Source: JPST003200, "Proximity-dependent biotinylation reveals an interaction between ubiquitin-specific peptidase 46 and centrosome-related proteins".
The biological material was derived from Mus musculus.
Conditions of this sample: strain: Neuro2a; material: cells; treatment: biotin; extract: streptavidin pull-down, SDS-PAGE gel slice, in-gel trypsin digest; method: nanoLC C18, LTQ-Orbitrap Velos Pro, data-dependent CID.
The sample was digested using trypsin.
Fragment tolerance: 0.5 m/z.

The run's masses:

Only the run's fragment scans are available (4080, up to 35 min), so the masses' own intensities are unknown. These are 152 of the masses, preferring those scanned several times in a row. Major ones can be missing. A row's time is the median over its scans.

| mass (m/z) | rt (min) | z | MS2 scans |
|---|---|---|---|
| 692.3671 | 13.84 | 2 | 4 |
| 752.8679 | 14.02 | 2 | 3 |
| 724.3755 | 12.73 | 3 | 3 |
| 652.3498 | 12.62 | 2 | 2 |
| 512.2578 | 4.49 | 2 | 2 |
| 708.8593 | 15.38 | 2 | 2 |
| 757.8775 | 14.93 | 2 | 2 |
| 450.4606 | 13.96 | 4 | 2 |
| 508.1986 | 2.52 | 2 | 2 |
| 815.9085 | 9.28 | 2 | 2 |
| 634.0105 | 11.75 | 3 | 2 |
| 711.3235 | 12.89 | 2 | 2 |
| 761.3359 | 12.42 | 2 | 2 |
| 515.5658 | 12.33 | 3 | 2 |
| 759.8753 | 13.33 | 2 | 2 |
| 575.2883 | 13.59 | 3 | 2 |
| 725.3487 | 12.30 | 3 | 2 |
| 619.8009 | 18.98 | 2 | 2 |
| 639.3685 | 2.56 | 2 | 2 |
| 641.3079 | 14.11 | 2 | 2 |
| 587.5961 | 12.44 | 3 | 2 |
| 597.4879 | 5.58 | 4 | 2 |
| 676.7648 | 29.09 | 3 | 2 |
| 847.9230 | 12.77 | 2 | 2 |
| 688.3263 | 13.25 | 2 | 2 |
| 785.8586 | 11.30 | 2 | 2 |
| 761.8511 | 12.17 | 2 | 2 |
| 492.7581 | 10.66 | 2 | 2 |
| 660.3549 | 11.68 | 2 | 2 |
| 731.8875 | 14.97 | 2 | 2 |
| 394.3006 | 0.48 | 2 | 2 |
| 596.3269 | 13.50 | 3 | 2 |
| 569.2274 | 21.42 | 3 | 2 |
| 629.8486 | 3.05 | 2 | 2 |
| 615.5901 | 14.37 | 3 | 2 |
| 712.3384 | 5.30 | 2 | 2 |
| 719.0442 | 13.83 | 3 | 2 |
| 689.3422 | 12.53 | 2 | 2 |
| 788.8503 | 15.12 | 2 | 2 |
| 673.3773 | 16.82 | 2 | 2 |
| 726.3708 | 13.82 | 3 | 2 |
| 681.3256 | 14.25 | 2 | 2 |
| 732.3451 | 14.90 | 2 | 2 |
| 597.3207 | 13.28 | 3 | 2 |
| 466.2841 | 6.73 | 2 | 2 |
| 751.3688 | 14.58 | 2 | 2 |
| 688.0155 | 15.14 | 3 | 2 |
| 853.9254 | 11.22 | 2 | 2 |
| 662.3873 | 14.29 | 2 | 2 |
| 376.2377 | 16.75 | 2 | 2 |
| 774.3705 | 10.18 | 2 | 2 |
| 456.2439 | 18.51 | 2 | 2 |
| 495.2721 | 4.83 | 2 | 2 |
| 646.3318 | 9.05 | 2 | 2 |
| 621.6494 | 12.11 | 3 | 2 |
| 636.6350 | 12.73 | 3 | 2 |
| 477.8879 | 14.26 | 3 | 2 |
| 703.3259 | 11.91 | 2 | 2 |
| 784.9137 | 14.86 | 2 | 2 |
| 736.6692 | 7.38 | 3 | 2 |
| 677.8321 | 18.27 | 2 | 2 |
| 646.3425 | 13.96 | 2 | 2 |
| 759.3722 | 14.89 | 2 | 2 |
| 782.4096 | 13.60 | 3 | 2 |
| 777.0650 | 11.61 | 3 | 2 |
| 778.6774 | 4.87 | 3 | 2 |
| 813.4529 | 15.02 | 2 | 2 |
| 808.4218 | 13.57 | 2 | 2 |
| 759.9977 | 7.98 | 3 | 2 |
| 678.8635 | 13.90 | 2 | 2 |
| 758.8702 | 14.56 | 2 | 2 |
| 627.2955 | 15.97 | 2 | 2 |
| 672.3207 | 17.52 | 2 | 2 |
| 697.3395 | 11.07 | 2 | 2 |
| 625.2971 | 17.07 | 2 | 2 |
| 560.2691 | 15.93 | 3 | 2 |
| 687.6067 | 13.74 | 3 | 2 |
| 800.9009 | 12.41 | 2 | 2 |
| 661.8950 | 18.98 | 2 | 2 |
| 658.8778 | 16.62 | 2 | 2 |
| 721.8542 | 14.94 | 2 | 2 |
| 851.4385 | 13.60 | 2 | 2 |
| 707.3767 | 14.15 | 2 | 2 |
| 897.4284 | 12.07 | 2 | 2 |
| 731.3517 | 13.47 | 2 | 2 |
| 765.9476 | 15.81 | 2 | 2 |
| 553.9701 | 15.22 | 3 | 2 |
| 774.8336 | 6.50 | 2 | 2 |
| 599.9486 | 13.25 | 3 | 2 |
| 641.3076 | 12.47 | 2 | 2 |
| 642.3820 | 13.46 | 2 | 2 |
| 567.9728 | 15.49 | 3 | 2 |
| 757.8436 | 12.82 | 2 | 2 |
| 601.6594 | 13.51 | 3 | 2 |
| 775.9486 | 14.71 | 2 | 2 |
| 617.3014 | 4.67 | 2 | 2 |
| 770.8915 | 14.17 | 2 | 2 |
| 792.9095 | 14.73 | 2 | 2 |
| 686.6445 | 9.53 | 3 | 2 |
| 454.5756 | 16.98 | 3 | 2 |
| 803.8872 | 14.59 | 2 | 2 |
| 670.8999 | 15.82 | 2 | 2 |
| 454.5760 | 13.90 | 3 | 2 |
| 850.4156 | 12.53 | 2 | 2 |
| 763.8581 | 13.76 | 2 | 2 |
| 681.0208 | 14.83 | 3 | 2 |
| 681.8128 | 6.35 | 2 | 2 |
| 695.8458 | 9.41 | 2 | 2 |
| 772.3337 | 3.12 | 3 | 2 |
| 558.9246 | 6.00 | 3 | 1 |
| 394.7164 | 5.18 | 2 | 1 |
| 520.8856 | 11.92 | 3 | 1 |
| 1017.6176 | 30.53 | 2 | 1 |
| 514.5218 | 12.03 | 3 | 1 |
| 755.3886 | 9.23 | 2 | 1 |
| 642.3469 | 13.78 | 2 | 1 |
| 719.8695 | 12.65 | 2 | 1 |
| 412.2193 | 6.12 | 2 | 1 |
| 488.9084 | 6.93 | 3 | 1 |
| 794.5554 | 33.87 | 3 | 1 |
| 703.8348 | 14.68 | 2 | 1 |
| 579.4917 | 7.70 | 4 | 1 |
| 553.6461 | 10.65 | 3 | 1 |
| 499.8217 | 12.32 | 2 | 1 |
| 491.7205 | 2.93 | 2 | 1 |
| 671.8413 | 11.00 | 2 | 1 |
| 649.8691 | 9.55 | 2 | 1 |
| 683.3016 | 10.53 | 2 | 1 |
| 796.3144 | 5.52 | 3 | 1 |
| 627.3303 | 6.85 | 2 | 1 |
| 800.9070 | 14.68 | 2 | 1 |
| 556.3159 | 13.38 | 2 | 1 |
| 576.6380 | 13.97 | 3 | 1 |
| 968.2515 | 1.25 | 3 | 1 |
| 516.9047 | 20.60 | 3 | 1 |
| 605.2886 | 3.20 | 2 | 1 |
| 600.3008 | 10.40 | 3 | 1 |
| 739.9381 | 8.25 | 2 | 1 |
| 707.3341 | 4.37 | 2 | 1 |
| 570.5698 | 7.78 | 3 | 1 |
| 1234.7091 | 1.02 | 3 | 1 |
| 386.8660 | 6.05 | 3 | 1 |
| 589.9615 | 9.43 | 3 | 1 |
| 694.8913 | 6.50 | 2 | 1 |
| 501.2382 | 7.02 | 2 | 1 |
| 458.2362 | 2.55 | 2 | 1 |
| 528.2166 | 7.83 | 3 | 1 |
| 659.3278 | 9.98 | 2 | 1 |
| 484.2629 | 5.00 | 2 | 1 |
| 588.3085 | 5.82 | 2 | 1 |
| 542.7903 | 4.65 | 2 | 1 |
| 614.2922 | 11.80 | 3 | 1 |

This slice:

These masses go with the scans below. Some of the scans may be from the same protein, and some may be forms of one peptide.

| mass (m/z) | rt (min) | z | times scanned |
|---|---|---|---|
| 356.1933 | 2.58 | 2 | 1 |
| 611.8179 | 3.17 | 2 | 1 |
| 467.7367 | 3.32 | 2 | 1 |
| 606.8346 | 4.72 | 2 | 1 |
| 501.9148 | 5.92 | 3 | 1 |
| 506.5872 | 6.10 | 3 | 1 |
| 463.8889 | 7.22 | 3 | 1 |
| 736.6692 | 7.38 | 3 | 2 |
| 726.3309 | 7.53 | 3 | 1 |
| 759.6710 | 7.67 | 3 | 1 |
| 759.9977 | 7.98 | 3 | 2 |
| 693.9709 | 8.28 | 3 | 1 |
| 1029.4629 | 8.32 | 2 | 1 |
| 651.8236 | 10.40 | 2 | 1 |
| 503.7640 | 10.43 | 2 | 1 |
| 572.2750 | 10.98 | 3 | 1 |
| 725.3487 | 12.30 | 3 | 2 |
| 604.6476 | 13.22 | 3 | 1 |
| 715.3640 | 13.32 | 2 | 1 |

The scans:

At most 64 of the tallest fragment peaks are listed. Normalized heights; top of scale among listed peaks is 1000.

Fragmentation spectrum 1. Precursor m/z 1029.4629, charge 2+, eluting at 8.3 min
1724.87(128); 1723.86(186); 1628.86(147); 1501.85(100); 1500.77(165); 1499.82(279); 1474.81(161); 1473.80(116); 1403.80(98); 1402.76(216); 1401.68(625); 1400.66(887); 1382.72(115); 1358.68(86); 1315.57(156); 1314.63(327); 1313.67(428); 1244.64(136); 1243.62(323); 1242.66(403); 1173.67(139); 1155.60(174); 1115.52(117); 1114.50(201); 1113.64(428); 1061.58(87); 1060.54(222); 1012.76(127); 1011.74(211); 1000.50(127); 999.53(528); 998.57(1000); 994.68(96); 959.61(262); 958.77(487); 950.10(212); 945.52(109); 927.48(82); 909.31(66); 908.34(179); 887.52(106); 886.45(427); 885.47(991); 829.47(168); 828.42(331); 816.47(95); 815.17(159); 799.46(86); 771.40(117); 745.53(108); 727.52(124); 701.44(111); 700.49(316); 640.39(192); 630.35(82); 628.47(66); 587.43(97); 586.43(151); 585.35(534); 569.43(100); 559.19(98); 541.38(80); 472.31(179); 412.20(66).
Ions assigned:
412.20: b5-H2O
472.31: y3
541.38: b6-H2O
559.19: b6
585.35: y4
586.43: y4 isotope
630.35: a7
640.39: b7-H2O
700.49: y5
701.44: y5 isotope
727.52: b8-H2O
745.53: b8
771.40: y6
799.46: b9-NH3
815.17: y15++
816.47: b9
828.42: y7
829.47: y7 isotope
885.47: y8
886.45: y8 isotope
927.48: b10-H2O
945.52: b10
958.77: y18++
998.57: y9
999.53: y9 isotope
1060.54: b11
1061.58: b11 isotope
1113.64: y10
1114.50: y10 isotope
1155.60: b12-H2O
1173.67: b12
1242.66: y11
1243.62: y11 isotope
1313.67: y12
1314.63: y12 isotope
1358.68: b15
1382.72: y13-H2O
1400.66: y13
1401.68: y13 isotope
1473.80: b16
1499.82: y14
1500.77: y14 isotope
1628.86: y15
1723.86: b18
1724.87: b18 isotope
Proposed peptide: AATGEEVSAEDLGGADLHC[+57.0215]R
Conf.: very strong

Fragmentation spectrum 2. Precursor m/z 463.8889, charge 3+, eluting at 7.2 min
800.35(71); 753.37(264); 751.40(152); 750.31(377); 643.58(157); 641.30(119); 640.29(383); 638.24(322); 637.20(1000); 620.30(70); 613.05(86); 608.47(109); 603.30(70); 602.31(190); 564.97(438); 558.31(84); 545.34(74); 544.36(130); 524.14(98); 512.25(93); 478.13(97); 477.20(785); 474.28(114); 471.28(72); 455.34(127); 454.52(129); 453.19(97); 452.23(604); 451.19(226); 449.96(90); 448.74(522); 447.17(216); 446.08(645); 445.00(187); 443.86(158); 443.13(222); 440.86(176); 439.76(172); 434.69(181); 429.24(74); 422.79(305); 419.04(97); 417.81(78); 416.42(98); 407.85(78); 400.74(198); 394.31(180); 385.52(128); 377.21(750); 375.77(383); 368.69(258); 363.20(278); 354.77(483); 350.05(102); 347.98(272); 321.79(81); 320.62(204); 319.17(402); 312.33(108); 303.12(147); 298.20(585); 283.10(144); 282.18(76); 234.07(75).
Ions assigned:
303.12: y2
319.17: y4++
320.62: b6++
375.77: y5++
377.21: b7++
439.76: y6++
477.20: y3
478.13: y3 isotope
512.25: b5
544.36: b9++
608.47: b10++
620.30: y4-NH3
637.20: y4
638.24: y4 isotope
640.29: b6
641.30: b6 isotope
750.31: y5
751.40: y5 isotope
753.37: b7
Proposed peptide: GAHFVQLC[+57.0215]C[+71.0371]QR
Conf.: strong

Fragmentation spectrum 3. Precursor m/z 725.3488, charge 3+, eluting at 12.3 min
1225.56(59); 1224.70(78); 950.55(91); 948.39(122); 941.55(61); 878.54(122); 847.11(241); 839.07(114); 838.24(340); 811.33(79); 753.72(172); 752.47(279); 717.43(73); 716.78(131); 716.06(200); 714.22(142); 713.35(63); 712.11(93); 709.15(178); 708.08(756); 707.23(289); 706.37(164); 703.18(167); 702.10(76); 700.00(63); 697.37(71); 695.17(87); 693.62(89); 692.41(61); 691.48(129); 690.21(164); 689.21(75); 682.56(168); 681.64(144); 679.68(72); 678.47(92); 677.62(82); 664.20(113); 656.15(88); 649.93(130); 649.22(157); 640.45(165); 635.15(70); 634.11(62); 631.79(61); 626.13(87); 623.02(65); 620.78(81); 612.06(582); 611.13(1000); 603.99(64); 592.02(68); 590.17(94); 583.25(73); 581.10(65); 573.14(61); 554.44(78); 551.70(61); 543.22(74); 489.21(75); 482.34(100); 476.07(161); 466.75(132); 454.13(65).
Ions assigned:
476.07: y10++
482.34: b4
554.44: y6
583.25: y12++
649.22: y13++
712.11: b13++
752.47: y8
847.11: y17++
878.54: b8
950.55: y10
1224.70: b11
1225.56: b11 isotope
Proposed peptide: NFGYPLGEMSQPTPTPAPGGR
Conf.: strong

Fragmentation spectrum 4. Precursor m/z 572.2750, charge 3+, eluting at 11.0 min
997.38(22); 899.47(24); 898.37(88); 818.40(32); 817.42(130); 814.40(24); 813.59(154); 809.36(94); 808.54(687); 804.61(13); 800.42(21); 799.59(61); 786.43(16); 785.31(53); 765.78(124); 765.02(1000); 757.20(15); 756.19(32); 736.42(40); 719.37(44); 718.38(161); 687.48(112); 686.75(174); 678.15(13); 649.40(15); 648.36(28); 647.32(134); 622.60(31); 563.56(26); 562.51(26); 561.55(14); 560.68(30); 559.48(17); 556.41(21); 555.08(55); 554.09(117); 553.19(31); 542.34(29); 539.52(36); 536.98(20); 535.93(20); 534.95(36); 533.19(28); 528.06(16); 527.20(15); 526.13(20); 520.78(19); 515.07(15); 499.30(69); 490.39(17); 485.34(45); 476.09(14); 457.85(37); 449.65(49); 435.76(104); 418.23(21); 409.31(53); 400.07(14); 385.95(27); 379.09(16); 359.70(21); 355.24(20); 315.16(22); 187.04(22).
Ions assigned: none made
Proposed peptide: no peptide assigned

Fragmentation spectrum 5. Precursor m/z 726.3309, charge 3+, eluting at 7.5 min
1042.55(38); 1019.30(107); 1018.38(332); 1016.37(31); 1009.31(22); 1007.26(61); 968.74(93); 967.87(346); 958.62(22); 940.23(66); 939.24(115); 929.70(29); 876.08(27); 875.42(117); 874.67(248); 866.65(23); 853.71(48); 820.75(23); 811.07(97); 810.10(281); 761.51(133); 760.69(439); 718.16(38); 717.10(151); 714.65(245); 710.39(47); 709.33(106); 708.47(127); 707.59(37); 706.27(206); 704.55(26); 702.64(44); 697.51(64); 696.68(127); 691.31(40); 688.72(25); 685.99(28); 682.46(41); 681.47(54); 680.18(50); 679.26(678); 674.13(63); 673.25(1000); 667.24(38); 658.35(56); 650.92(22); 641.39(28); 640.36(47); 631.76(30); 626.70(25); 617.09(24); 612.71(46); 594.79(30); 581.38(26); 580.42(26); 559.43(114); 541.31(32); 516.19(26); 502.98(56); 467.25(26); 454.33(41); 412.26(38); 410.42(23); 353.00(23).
Ions assigned:
454.33: y3
559.43: y10++ or b6
658.35: b7
679.26: y19+++
681.47: y12++
717.10: y13++
760.69: y14++
810.10: y15++
874.67: y16++
939.24: y17++
967.87: y18++
1018.38: y19++
Proposed peptide: AATGEEVSAEDLGGADLHC[+47.9847]RK
Conf.: strong

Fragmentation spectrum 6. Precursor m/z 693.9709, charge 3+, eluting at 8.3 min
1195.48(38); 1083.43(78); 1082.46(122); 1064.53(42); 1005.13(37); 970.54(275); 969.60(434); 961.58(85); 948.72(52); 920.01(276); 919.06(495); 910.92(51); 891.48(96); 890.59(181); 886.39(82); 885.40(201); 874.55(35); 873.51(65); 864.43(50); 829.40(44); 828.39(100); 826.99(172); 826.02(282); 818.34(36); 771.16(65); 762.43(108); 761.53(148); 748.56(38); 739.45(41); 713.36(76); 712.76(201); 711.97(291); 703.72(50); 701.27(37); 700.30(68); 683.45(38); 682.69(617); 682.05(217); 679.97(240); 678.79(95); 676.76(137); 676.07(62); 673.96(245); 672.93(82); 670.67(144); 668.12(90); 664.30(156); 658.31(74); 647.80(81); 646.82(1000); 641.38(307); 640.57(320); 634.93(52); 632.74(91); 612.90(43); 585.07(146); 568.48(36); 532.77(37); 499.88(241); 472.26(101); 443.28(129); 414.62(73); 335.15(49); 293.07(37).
Relative to scan 1, the neutral mass is about 21.98 Da heavier. Shared peaks include scan 1's y3, y4, y5, y6, y7 and y8. Shifted by that mass, divided by the ion's charge: that scan's b11 to 1082.46, b12 to 1195.48, y15++ to 826.02, y18++ to 969.60.
Ions assigned:
335.15: y2
443.28: y8++
472.26: y3
499.88: y9++
532.77: b11-H2O++
568.48: y10++
585.07: y4
632.74: y11++
658.31: b7
668.12: y12++
670.67: y19+++
682.05: b15-H2O++
700.30: y5
701.27: y5 isotope
711.97: y13++
739.45: b16-H2O++
748.56: b16++
761.53: y14++
771.16: y6
826.02: y15++
828.39: y7
829.40: y7 isotope
864.43: b18-H2O++
873.51: b18++
885.40: y8
886.39: y8 isotope
890.59: y16++
919.06: y17++
969.60: y18++
1005.13: y19++
1082.46: b11
1083.43: b11 isotope
1195.48: b12
Proposed peptide: AATGEEVSAEDLGGADLHC[+57.0215]R, carrying a sodium ion in place of a proton (+21.982 Da) at an undetermined site
Conf.: strong

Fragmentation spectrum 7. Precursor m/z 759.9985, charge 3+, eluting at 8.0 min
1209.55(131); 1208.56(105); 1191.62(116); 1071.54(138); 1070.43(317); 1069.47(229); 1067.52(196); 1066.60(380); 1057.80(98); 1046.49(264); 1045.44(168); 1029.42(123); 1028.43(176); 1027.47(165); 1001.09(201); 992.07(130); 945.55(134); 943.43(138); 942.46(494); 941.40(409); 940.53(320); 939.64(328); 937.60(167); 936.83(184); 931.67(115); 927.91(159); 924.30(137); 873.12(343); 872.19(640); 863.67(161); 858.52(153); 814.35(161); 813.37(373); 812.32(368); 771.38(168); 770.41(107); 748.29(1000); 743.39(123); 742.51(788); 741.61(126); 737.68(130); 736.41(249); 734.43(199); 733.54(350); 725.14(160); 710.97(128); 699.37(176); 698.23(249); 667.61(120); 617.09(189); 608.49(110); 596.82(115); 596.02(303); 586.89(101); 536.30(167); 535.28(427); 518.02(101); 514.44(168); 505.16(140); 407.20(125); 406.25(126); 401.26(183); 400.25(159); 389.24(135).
Ions assigned:
400.25: b4
406.25: y3
535.28: y4
536.30: y4 isotope
596.02: b12-H2O++
698.23: y5
770.41: b8
812.32: y6
872.19: b16++
927.91: b17-H2O++
936.83: b17++
939.64: y16++
941.40: y7
992.07: b18-H2O++
1001.09: b18++
1027.47: b11-H2O
1045.44: b11
1066.60: b19++
1070.43: y8
1071.54: y8 isotope
1208.56: b12
Proposed peptide: LGTQPDSASSTYQ[+0.9840]ENYEQMK
Conf.: very weak
Runners-up: LGTQ[+0.9840]PDSASSTYQENYEQMK (very weak); LGTQPDSASSTYQEN[+0.9840]YEQMK (very weak)
Positional isomers that this scan does not fully resolve.

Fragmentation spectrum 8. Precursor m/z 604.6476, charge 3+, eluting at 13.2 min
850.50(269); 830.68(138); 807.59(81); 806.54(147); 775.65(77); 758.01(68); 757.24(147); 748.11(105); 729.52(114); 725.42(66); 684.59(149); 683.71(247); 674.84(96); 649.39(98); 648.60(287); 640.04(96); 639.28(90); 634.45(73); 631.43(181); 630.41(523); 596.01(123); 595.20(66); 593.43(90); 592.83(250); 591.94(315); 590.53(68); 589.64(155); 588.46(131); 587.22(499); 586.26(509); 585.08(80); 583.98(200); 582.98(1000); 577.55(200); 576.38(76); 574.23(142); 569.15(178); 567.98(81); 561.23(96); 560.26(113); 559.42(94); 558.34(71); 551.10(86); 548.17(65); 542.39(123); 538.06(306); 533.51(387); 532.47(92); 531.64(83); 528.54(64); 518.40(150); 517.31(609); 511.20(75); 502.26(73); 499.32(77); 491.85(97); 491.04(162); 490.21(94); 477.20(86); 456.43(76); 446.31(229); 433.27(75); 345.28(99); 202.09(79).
Ions assigned:
345.28: y3
446.31: y4
456.43: b9++
499.32: y5-H2O
517.31: y5
518.40: y5 isotope
533.51: b11-H2O++
551.10: y11++
582.98: b12-H2O++
591.94: b12++
630.41: y6
631.43: y6 isotope
648.60: b13++
683.71: y14++ or b14++
725.42: b15-H2O++
729.52: y7
757.24: y15++
806.54: y16++
830.68: y8
Proposed peptide: ISVM[+15.9949]GGEQAATVLATVAR with a sodium ion in place of a proton (+21.982 Da) (unlocalised)
Conf.: strong

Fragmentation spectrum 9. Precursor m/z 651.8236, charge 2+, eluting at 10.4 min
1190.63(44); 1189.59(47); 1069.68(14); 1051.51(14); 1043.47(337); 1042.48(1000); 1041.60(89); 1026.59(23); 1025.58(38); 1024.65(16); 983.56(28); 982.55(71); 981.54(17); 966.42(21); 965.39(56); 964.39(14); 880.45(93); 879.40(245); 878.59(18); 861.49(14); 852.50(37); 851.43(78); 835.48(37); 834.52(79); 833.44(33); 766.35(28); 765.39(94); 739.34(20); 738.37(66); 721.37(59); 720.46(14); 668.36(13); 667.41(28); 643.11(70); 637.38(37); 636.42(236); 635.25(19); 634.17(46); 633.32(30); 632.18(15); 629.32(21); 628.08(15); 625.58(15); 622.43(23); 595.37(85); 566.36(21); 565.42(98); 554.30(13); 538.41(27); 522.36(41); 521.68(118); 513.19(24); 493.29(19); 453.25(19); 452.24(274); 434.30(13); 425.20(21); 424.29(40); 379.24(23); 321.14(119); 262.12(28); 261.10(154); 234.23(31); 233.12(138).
Ions assigned:
233.12: a2
261.10: b2
321.14: y3
424.29: b3
452.24: y4
453.25: y4 isotope
521.68: y9++
538.41: b4
565.42: y5
566.36: y5 isotope
595.37: y10++
636.42: y6
637.38: y6 isotope
667.41: b5
668.36: b5 isotope
721.37: b6-NH3
738.37: b6
739.34: b6 isotope
765.39: y7
766.35: y7 isotope
833.44: b7-H2O
834.52: b7-NH3
835.48: b7-NH3 isotope
851.43: b7
852.50: b7 isotope
879.40: y8
880.45: y8 isotope
965.39: b8-NH3
966.42: b8-NH3 isotope
982.55: b8
983.56: b8 isotope
1041.60: a9
1042.48: y9
1043.47: y9 isotope
1051.51: b9-H2O
1189.59: y10
1190.63: y10 isotope
Proposed peptide: IFYNQ[+0.9840]AIMSSK
Conf.: very strong

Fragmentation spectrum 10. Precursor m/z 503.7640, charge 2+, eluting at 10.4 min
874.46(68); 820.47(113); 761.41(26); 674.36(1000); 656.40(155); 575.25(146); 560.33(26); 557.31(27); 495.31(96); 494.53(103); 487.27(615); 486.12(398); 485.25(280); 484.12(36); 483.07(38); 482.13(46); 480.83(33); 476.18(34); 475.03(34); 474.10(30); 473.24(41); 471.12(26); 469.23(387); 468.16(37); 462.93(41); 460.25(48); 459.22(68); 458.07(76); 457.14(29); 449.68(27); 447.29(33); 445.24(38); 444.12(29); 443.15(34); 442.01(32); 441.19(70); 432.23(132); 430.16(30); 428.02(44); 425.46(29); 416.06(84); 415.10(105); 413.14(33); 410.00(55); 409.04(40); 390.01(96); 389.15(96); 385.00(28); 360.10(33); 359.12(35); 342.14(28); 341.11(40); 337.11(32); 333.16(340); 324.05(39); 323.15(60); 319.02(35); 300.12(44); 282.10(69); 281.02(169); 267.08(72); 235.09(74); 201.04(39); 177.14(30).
Ions assigned:
333.16: b3
432.23: y3
494.53: prec-H2O++
557.31: b6-H2O
575.25: b6
656.40: y6-H2O
674.36: y6
Proposed peptide: ATC[+57.0215]GKGTRR
Conf.: weak

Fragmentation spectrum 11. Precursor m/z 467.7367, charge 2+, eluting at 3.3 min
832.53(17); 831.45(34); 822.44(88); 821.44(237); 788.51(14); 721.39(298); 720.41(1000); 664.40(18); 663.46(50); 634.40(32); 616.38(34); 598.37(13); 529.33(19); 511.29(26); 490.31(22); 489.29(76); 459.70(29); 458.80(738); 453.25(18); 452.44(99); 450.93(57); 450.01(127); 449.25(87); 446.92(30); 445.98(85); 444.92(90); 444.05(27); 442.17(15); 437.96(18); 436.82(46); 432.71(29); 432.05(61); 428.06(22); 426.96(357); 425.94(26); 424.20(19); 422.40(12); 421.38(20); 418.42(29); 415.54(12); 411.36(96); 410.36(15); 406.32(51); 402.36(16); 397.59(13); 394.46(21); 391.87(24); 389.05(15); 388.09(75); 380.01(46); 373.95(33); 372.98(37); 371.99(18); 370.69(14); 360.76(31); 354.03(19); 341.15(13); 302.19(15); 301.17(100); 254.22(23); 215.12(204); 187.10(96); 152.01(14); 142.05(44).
Ions assigned:
187.10: a2 or y2-NH3
215.12: b2
254.22: b3-H2O
301.17: y3
360.76: y7++
388.09: y4
389.05: y4 isotope
411.36: y8++
458.80: prec-H2O++
489.29: y5
490.31: y5 isotope
616.38: b6-H2O
634.40: b6
663.46: y6
664.40: y6 isotope
720.41: y7
721.39: y7 isotope
821.44: y8
822.44: y8 isotope
Proposed peptide: ITGC[+71.0371]TSPGK
Conf.: strong

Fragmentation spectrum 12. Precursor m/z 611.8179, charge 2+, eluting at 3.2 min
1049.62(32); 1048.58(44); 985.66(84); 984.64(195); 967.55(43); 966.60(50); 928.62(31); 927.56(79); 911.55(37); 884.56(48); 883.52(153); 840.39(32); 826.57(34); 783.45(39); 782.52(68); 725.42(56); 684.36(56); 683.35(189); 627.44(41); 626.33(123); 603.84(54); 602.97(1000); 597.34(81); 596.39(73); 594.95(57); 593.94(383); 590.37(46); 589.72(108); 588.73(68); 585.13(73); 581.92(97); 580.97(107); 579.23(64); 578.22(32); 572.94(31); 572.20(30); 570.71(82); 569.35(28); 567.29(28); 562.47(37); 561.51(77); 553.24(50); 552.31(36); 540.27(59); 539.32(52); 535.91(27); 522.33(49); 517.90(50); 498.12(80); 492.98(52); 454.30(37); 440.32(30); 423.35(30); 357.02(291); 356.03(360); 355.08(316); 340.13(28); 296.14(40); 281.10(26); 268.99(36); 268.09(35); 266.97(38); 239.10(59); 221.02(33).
Ions assigned:
356.03: y5++
440.32: y3
579.23: y4-NH3
596.39: y4
602.97: prec-H2O++
840.39: y6
883.52: a8
911.55: b8
1048.58: b9
1049.62: b9 isotope
Proposed peptide: IPATEDRQHR
Conf.: very strong

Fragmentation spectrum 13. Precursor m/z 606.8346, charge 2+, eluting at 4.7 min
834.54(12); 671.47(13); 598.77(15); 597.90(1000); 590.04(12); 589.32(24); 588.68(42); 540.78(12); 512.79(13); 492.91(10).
Ions assigned:
597.90: prec-H2O++
Proposed peptide: GGTYYPVTVKK
Conf.: weak

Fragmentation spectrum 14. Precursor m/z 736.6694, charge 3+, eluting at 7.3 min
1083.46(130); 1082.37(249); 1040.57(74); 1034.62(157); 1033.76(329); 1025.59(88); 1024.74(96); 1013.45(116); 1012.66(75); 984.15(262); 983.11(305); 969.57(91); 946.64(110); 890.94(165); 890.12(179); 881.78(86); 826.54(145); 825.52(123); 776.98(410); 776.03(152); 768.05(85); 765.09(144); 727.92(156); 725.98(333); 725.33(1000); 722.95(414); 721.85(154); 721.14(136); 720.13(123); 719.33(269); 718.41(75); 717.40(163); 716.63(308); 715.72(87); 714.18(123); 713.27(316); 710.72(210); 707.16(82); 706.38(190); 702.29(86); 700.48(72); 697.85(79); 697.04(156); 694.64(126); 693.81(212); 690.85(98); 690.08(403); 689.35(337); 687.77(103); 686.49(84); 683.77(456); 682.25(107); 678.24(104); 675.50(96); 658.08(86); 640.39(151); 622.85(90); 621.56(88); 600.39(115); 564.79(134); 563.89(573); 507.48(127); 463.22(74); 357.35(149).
Against scan 6, the neutral mass is about 128.10 Da heavier. Shared peaks include scan 6's b11. Shifted by that mass, divided by the ion's charge: that scan's y2 to 463.22 (y3 here), y3 to 600.39 (y4 here), y4 to 713.27 (y5 here), y8 to 1013.45 (y9 here), y8++ to 507.48 (y9++ here).
Ions assigned:
357.35: y5++
463.22: y3
507.48: y9++
563.89: y10++
600.39: y4
621.56: y11++
640.39: b7-H2O
689.35: y19+++
697.04: y12++
713.27: y5
714.18: y5 isotope
776.03: y14++
825.52: y15++
890.12: y16++
983.11: y18++
1013.45: y9
1033.76: y19++
1082.37: b11
1083.46: b11 isotope
Proposed peptide: AATGEEVSAEDLGGADLHC[+57.0215]RK, carrying a sodium ion in place of a proton (+21.982 Da) at an undetermined site
Conf.: strong

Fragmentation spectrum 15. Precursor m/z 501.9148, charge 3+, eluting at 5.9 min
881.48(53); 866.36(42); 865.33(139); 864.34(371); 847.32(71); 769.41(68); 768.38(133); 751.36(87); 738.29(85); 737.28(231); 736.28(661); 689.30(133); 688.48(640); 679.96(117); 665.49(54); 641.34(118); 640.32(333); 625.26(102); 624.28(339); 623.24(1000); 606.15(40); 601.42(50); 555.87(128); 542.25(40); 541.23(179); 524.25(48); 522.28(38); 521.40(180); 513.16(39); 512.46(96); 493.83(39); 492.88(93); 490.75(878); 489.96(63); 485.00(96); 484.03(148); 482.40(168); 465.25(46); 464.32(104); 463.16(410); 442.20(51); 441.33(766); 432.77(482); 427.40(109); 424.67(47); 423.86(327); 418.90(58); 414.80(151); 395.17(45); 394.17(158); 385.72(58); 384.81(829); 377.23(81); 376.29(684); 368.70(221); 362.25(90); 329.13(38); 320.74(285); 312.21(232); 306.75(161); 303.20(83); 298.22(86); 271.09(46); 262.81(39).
Relative to scan 2, this peptide measures about 114.08 Da heavier. Shared peaks include that scan's y2. Moved by the same mass, divided by the ion's charge: that scan's b9++ to 601.42 (b10++ here), b10++ to 665.49 (b11++ here), y5 to 864.34 (y6 here), y5++ to 432.77 (y6++ here).
Ions assigned:
271.09: b5++
303.20: y2
320.74: b6++
368.70: y5++
384.81: b7++
394.17: b4
395.17: b4 isotope
432.77: y6++
441.33: b8++
463.16: y3
464.32: y3 isotope
482.40: y7++
512.46: b9-H2O++
521.40: b9++
524.25: b5-NH3
541.23: b5
542.25: b5 isotope
555.87: y8++
601.42: b10++
606.15: y4-NH3
623.24: y4
640.32: b6
641.34: b6 isotope
665.49: b11++
688.48: y11++
736.28: y5
737.28: y5 isotope
768.38: b7
769.41: b7 isotope
847.32: y6-NH3
864.34: y6
865.33: y6 isotope
881.48: b8
Proposed peptide: KGAHFVQLC[+57.0215]C[+57.0215]QR
Conf.: very strong

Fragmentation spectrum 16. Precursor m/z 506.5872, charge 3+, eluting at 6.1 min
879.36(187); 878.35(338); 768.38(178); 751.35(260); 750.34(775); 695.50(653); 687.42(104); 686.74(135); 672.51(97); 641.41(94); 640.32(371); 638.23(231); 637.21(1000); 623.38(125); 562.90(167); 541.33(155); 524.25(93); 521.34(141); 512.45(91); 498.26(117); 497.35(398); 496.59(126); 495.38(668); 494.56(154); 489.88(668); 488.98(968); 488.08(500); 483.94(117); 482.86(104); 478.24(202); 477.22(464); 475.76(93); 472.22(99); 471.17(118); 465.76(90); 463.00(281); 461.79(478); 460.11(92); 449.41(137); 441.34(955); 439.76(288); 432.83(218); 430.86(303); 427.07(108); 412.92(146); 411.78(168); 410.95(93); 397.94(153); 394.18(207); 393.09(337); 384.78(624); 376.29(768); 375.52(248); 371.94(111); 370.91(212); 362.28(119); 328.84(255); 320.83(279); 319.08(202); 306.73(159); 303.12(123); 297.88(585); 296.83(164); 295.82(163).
Relative to scan 15, the neutral mass is about 14.02 Da heavier. The peaks in common include scan 15's b5, b6, b6++, b7, b7++, b8++, b9++ and y2. Moved by the same mass, divided by the ion's charge: scan 15's b11++ to 672.51, y3 to 477.22, y4 to 637.21, y5 to 750.34, y6 to 878.35.
Ions assigned:
303.12: y2
320.83: b6++
384.78: b7++
439.76: y6++
441.34: b8++
477.22: y3
478.24: y3 isotope
521.34: b9++
524.25: b5-NH3
541.33: b5
562.90: y8++
637.21: y4
638.23: y4 isotope
640.32: b6
641.41: b6 isotope
672.51: b11++
695.50: y11++
750.34: y5
751.35: y5 isotope
768.38: b7
878.35: y6
879.36: y6 isotope
Proposed peptide: KGAHFVQLC[+57.0215]C[+71.0371]QR
Conf.: strong

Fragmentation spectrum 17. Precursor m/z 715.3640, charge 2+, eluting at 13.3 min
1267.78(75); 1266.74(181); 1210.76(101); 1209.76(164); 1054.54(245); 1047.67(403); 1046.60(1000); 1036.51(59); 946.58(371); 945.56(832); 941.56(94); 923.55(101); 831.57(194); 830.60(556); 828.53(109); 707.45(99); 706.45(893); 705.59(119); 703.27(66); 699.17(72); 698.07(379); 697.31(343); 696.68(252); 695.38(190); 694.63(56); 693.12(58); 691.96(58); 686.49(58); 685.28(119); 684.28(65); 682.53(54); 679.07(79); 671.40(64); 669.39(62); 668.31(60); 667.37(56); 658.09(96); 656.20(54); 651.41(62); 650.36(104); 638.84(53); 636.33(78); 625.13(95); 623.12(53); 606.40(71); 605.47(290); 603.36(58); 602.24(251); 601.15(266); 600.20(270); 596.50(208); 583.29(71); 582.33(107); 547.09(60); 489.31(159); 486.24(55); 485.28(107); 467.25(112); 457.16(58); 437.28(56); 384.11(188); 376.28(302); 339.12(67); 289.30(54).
Ions assigned:
289.30: y3
376.28: y4
384.11: b3
457.16: a4
467.25: b4-H2O
485.28: b4
489.31: y5
582.33: b5-H2O
596.50: y11-H2O++
600.20: b5
605.47: y11++
695.38: b6-H2O
706.45: prec-H2O++
828.53: b7
830.60: y8
831.57: y8 isotope
923.55: b8-H2O
941.56: b8
945.56: y9
946.58: y9 isotope
1036.51: b9-H2O
1046.60: y10
1047.67: y10 isotope
1054.54: b9
1209.76: y11
1210.76: y11 isotope
1266.74: y12
1267.78: y12 isotope
Proposed peptide: YGYTDIDLLSAAK
Conf.: very strong

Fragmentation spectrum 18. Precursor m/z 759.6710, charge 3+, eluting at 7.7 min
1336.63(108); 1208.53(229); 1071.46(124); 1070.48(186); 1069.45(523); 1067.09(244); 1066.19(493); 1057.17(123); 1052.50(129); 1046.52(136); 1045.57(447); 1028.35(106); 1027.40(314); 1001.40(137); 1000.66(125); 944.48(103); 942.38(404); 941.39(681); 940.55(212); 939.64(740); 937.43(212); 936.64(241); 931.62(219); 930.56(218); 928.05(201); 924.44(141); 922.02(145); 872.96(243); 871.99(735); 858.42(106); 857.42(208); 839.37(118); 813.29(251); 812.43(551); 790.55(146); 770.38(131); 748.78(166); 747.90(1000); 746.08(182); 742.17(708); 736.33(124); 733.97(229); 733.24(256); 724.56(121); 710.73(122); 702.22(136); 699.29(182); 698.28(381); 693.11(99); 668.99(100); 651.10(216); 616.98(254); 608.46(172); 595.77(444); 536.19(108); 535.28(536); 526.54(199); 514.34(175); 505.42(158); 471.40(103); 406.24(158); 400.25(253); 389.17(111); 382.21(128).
Ions assigned:
382.21: b4-H2O
389.17: y3-NH3
400.25: b4
406.24: y3
471.40: y7++
514.34: b11-H2O++
535.28: y4
536.19: y4 isotope
595.77: b12-H2O++
616.98: y9++
668.99: b13++
698.28: y5
710.73: y11++
724.56: b14-H2O++
733.24: b14++
770.38: b8
790.55: b15++
812.43: y6
813.29: y6 isotope
839.37: b9-H2O
857.42: b9
858.42: b9 isotope
871.99: b16++
930.56: y16-H2O++
936.64: b17++
939.64: y16++
941.39: y7
942.38: y7 isotope
944.48: b10
1000.66: b18++
1045.57: b11
1046.52: b11 isotope
1057.17: b19-H2O++
1066.19: b19++
1069.45: y8
1070.48: y8 isotope
1208.53: b12
1336.63: b13
Proposed peptide: LGTQPDSASSTYQENYEQMK
Conf.: very strong

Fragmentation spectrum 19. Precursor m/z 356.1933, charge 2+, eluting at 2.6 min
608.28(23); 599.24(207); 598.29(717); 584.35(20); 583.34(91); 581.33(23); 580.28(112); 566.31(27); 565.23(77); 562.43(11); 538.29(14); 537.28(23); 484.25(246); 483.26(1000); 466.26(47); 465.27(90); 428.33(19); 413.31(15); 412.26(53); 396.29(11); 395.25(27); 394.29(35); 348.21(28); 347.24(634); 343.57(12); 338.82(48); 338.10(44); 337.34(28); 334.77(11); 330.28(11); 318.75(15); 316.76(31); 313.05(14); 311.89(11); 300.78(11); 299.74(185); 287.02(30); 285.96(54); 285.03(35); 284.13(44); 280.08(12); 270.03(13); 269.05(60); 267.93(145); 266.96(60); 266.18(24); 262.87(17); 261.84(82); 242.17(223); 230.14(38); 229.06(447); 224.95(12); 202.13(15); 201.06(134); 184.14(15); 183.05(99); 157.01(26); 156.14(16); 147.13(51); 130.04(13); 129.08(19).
Ions assigned:
147.13: y1
201.06: a2
229.06: b2
242.17: y5++
266.18: y2-H2O
284.13: y2
347.24: prec-H2O++
412.26: y4
413.31: y4 isotope
465.27: y5-H2O
483.26: y5
484.25: y5 isotope
537.28: a6
565.23: b6
566.31: b6 isotope
Proposed peptide: DIAAGHK
Conf.: strong

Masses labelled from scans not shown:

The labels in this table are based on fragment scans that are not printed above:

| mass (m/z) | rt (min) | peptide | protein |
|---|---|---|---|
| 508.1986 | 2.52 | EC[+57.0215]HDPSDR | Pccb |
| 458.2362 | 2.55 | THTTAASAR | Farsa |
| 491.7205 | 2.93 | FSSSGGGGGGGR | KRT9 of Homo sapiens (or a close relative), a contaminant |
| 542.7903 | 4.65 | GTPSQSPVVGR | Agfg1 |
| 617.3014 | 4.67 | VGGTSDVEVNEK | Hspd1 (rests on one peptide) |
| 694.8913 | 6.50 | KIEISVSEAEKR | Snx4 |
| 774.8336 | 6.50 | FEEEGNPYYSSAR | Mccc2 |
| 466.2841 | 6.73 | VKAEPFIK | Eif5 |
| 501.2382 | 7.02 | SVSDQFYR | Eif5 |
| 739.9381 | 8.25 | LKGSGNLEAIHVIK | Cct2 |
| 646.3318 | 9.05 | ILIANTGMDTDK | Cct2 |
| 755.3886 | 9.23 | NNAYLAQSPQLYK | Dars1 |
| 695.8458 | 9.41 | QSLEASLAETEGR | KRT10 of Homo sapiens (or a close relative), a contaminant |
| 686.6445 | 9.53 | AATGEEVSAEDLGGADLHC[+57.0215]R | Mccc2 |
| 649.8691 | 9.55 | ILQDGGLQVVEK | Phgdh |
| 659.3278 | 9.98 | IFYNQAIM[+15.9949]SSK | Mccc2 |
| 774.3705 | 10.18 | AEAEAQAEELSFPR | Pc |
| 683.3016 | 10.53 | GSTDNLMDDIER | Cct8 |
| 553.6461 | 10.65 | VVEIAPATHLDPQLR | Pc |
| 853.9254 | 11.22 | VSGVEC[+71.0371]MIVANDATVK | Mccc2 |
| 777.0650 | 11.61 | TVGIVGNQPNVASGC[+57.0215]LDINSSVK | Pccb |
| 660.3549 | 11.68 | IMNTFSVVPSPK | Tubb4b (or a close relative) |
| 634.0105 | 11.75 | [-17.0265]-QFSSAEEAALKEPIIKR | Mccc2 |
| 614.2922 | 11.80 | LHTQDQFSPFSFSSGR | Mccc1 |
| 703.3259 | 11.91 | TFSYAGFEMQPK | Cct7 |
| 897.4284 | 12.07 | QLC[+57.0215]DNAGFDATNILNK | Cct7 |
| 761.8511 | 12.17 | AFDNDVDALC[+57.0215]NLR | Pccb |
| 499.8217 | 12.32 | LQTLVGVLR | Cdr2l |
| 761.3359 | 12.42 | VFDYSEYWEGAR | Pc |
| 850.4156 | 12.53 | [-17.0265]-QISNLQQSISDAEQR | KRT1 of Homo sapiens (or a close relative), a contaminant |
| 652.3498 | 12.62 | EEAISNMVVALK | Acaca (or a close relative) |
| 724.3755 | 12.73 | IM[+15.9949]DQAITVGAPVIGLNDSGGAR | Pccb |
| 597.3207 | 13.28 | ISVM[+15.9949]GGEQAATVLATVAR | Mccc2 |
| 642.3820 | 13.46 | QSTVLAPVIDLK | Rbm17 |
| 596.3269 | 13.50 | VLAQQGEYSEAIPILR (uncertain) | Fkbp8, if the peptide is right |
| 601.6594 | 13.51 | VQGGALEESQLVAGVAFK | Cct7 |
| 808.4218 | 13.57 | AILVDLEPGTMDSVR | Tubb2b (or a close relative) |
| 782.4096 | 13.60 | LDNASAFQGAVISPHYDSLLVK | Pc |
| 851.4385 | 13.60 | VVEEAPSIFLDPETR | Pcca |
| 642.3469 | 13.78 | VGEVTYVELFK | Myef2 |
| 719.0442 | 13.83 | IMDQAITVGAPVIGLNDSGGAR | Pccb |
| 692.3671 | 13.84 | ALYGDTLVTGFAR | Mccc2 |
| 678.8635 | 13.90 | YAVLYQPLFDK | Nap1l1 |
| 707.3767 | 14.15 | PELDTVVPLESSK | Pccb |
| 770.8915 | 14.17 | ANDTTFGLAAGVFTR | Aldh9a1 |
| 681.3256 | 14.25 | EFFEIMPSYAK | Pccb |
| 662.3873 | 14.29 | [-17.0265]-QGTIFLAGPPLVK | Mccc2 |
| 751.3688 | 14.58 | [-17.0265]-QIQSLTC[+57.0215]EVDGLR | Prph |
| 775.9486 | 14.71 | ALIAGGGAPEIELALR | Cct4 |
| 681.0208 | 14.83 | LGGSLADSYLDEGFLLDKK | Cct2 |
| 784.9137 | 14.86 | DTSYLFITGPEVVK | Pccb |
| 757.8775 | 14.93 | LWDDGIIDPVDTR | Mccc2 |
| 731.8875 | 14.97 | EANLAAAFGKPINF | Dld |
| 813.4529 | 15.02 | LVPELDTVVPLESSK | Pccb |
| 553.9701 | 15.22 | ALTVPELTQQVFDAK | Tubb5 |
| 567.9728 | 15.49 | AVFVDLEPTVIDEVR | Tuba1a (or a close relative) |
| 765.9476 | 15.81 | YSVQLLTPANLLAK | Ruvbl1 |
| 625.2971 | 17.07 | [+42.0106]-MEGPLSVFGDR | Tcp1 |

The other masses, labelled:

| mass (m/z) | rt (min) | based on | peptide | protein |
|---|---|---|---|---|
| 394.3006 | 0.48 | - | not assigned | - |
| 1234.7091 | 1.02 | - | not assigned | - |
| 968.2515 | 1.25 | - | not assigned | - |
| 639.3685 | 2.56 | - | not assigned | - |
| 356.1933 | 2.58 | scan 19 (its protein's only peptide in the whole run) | DIAAGHK | Notch3 (rests on one peptide) |
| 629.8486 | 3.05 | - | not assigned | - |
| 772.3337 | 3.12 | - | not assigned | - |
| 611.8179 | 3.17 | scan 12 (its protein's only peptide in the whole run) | IPATEDRQHR | Kifbp (rests on one peptide) |
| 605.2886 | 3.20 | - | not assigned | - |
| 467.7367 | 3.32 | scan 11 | ITGC[+71.0371]TSPGK | Cct4 |
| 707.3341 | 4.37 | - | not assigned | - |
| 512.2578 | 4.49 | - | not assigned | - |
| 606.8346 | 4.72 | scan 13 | GGTYYPVTVKK (uncertain) | Mccc2, if the peptide is right |
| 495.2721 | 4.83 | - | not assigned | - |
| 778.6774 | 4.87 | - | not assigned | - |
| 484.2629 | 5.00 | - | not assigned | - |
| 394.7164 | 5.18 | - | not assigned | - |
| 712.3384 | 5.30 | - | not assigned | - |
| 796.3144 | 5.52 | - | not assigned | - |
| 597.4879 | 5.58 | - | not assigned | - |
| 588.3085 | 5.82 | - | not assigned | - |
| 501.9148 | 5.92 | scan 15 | KGAHFVQLC[+57.0215]C[+57.0215]QR | Mccc2 |
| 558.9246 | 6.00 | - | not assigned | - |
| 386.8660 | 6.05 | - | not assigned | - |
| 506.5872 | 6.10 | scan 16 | KGAHFVQLC[+57.0215]C[+71.0371]QR | Mccc2 |
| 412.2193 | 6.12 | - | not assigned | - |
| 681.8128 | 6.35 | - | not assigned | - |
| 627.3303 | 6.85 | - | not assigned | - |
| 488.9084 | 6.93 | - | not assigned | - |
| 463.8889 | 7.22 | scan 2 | GAHFVQLC[+57.0215]C[+71.0371]QR | Mccc2 |
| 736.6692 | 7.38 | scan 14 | AATGEEVSAEDLGGADLHC[+57.0215]RK with a sodium ion in place of a proton (+21.982 Da); the site is not settled | Mccc2 |
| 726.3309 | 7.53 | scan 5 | AATGEEVSAEDLGGADLHC[+47.9847]RK | Mccc2 |
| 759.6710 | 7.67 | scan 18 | LGTQPDSASSTYQENYEQMK | Mccc2 |
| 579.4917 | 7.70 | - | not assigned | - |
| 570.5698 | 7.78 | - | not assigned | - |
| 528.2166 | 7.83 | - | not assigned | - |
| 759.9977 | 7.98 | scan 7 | LGTQPDSASSTYQ[+0.9840]ENYEQMK (site uncertain) | Mccc2 |
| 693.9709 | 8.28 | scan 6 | AATGEEVSAEDLGGADLHC[+57.0215]R, carrying a sodium ion in place of a proton (+21.982 Da) at an undetermined site | Mccc2 |
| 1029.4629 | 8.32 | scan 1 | AATGEEVSAEDLGGADLHC[+57.0215]R | Mccc2 |
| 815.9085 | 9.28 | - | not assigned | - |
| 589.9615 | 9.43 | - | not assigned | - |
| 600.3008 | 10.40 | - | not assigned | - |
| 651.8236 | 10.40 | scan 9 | IFYNQ[+0.9840]AIMSSK | Mccc2 |
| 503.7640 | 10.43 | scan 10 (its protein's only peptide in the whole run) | ATC[+57.0215]GKGTRR (only a guess) | Zfp69, if the peptide is right (rests on one peptide) |
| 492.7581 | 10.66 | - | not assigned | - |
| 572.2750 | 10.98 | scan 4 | not assigned | - |
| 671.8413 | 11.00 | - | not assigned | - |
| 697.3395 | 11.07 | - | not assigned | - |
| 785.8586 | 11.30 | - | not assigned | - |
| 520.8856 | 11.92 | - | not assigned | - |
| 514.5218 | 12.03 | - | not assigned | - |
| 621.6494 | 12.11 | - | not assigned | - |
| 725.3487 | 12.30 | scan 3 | NFGYPLGEMSQPTPTPAPGGR | Tab1 |
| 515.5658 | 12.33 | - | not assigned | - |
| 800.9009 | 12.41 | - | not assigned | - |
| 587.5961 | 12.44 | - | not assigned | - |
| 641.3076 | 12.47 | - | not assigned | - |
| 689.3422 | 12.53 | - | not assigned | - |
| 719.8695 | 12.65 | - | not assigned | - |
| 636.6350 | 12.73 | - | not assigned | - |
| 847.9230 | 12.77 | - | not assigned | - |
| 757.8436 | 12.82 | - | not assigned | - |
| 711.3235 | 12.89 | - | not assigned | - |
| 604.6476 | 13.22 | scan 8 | ISVM[+15.9949]GGEQAATVLATVAR with a sodium ion in place of a proton (+21.982 Da); the site is not settled | Mccc2 |
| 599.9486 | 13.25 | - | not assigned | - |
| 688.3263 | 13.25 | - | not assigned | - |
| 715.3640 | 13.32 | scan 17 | YGYTDIDLLSAAK | Tab1 |
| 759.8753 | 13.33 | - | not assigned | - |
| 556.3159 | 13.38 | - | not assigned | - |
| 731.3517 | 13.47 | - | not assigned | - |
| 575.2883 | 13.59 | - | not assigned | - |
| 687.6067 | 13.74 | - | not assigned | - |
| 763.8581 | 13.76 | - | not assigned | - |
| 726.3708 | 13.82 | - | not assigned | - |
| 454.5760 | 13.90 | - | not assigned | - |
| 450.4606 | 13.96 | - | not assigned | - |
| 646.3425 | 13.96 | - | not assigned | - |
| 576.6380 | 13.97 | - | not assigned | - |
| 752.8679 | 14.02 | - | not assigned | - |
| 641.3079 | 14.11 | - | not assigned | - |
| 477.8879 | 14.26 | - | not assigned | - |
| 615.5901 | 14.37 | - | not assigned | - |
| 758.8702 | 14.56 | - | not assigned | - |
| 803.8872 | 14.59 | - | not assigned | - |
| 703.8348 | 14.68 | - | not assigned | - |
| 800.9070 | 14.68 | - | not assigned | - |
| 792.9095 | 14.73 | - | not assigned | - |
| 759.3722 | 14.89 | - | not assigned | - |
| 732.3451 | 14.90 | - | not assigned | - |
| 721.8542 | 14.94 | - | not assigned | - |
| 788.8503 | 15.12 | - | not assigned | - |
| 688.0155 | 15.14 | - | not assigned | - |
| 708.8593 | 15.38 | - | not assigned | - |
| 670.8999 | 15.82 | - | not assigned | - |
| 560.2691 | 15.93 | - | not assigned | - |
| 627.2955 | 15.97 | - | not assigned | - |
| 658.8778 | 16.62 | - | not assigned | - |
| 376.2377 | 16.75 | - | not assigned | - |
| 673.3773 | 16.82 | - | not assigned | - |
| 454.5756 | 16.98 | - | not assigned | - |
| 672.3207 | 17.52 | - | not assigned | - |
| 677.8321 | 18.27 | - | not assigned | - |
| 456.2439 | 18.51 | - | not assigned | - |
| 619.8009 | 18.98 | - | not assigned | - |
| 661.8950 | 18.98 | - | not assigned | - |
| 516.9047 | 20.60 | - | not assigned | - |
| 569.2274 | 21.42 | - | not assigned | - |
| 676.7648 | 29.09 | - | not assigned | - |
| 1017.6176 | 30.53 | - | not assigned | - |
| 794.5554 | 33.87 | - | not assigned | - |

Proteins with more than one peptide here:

- Scans 1, 2, 5, 6, 7, 8, 9, 14, 15, 16 and 18: 7 peptides of Methylcrotonoyl-CoA carboxylase beta chain, mitochondrial (Mccc2, Q3ULD5). These scans cover residues 31-50, 194-204, 249-269, 383-394 and 470-487 of its 563 residues. Scan 13 may belong here too.
- Scans 3 and 17: 2 peptides of TGF-beta-activated kinase 1 and MAP3K7-binding protein 1 (Tab1, Q8CF89). These scans cover residues 250-262 and 364-384 of its 502 residues.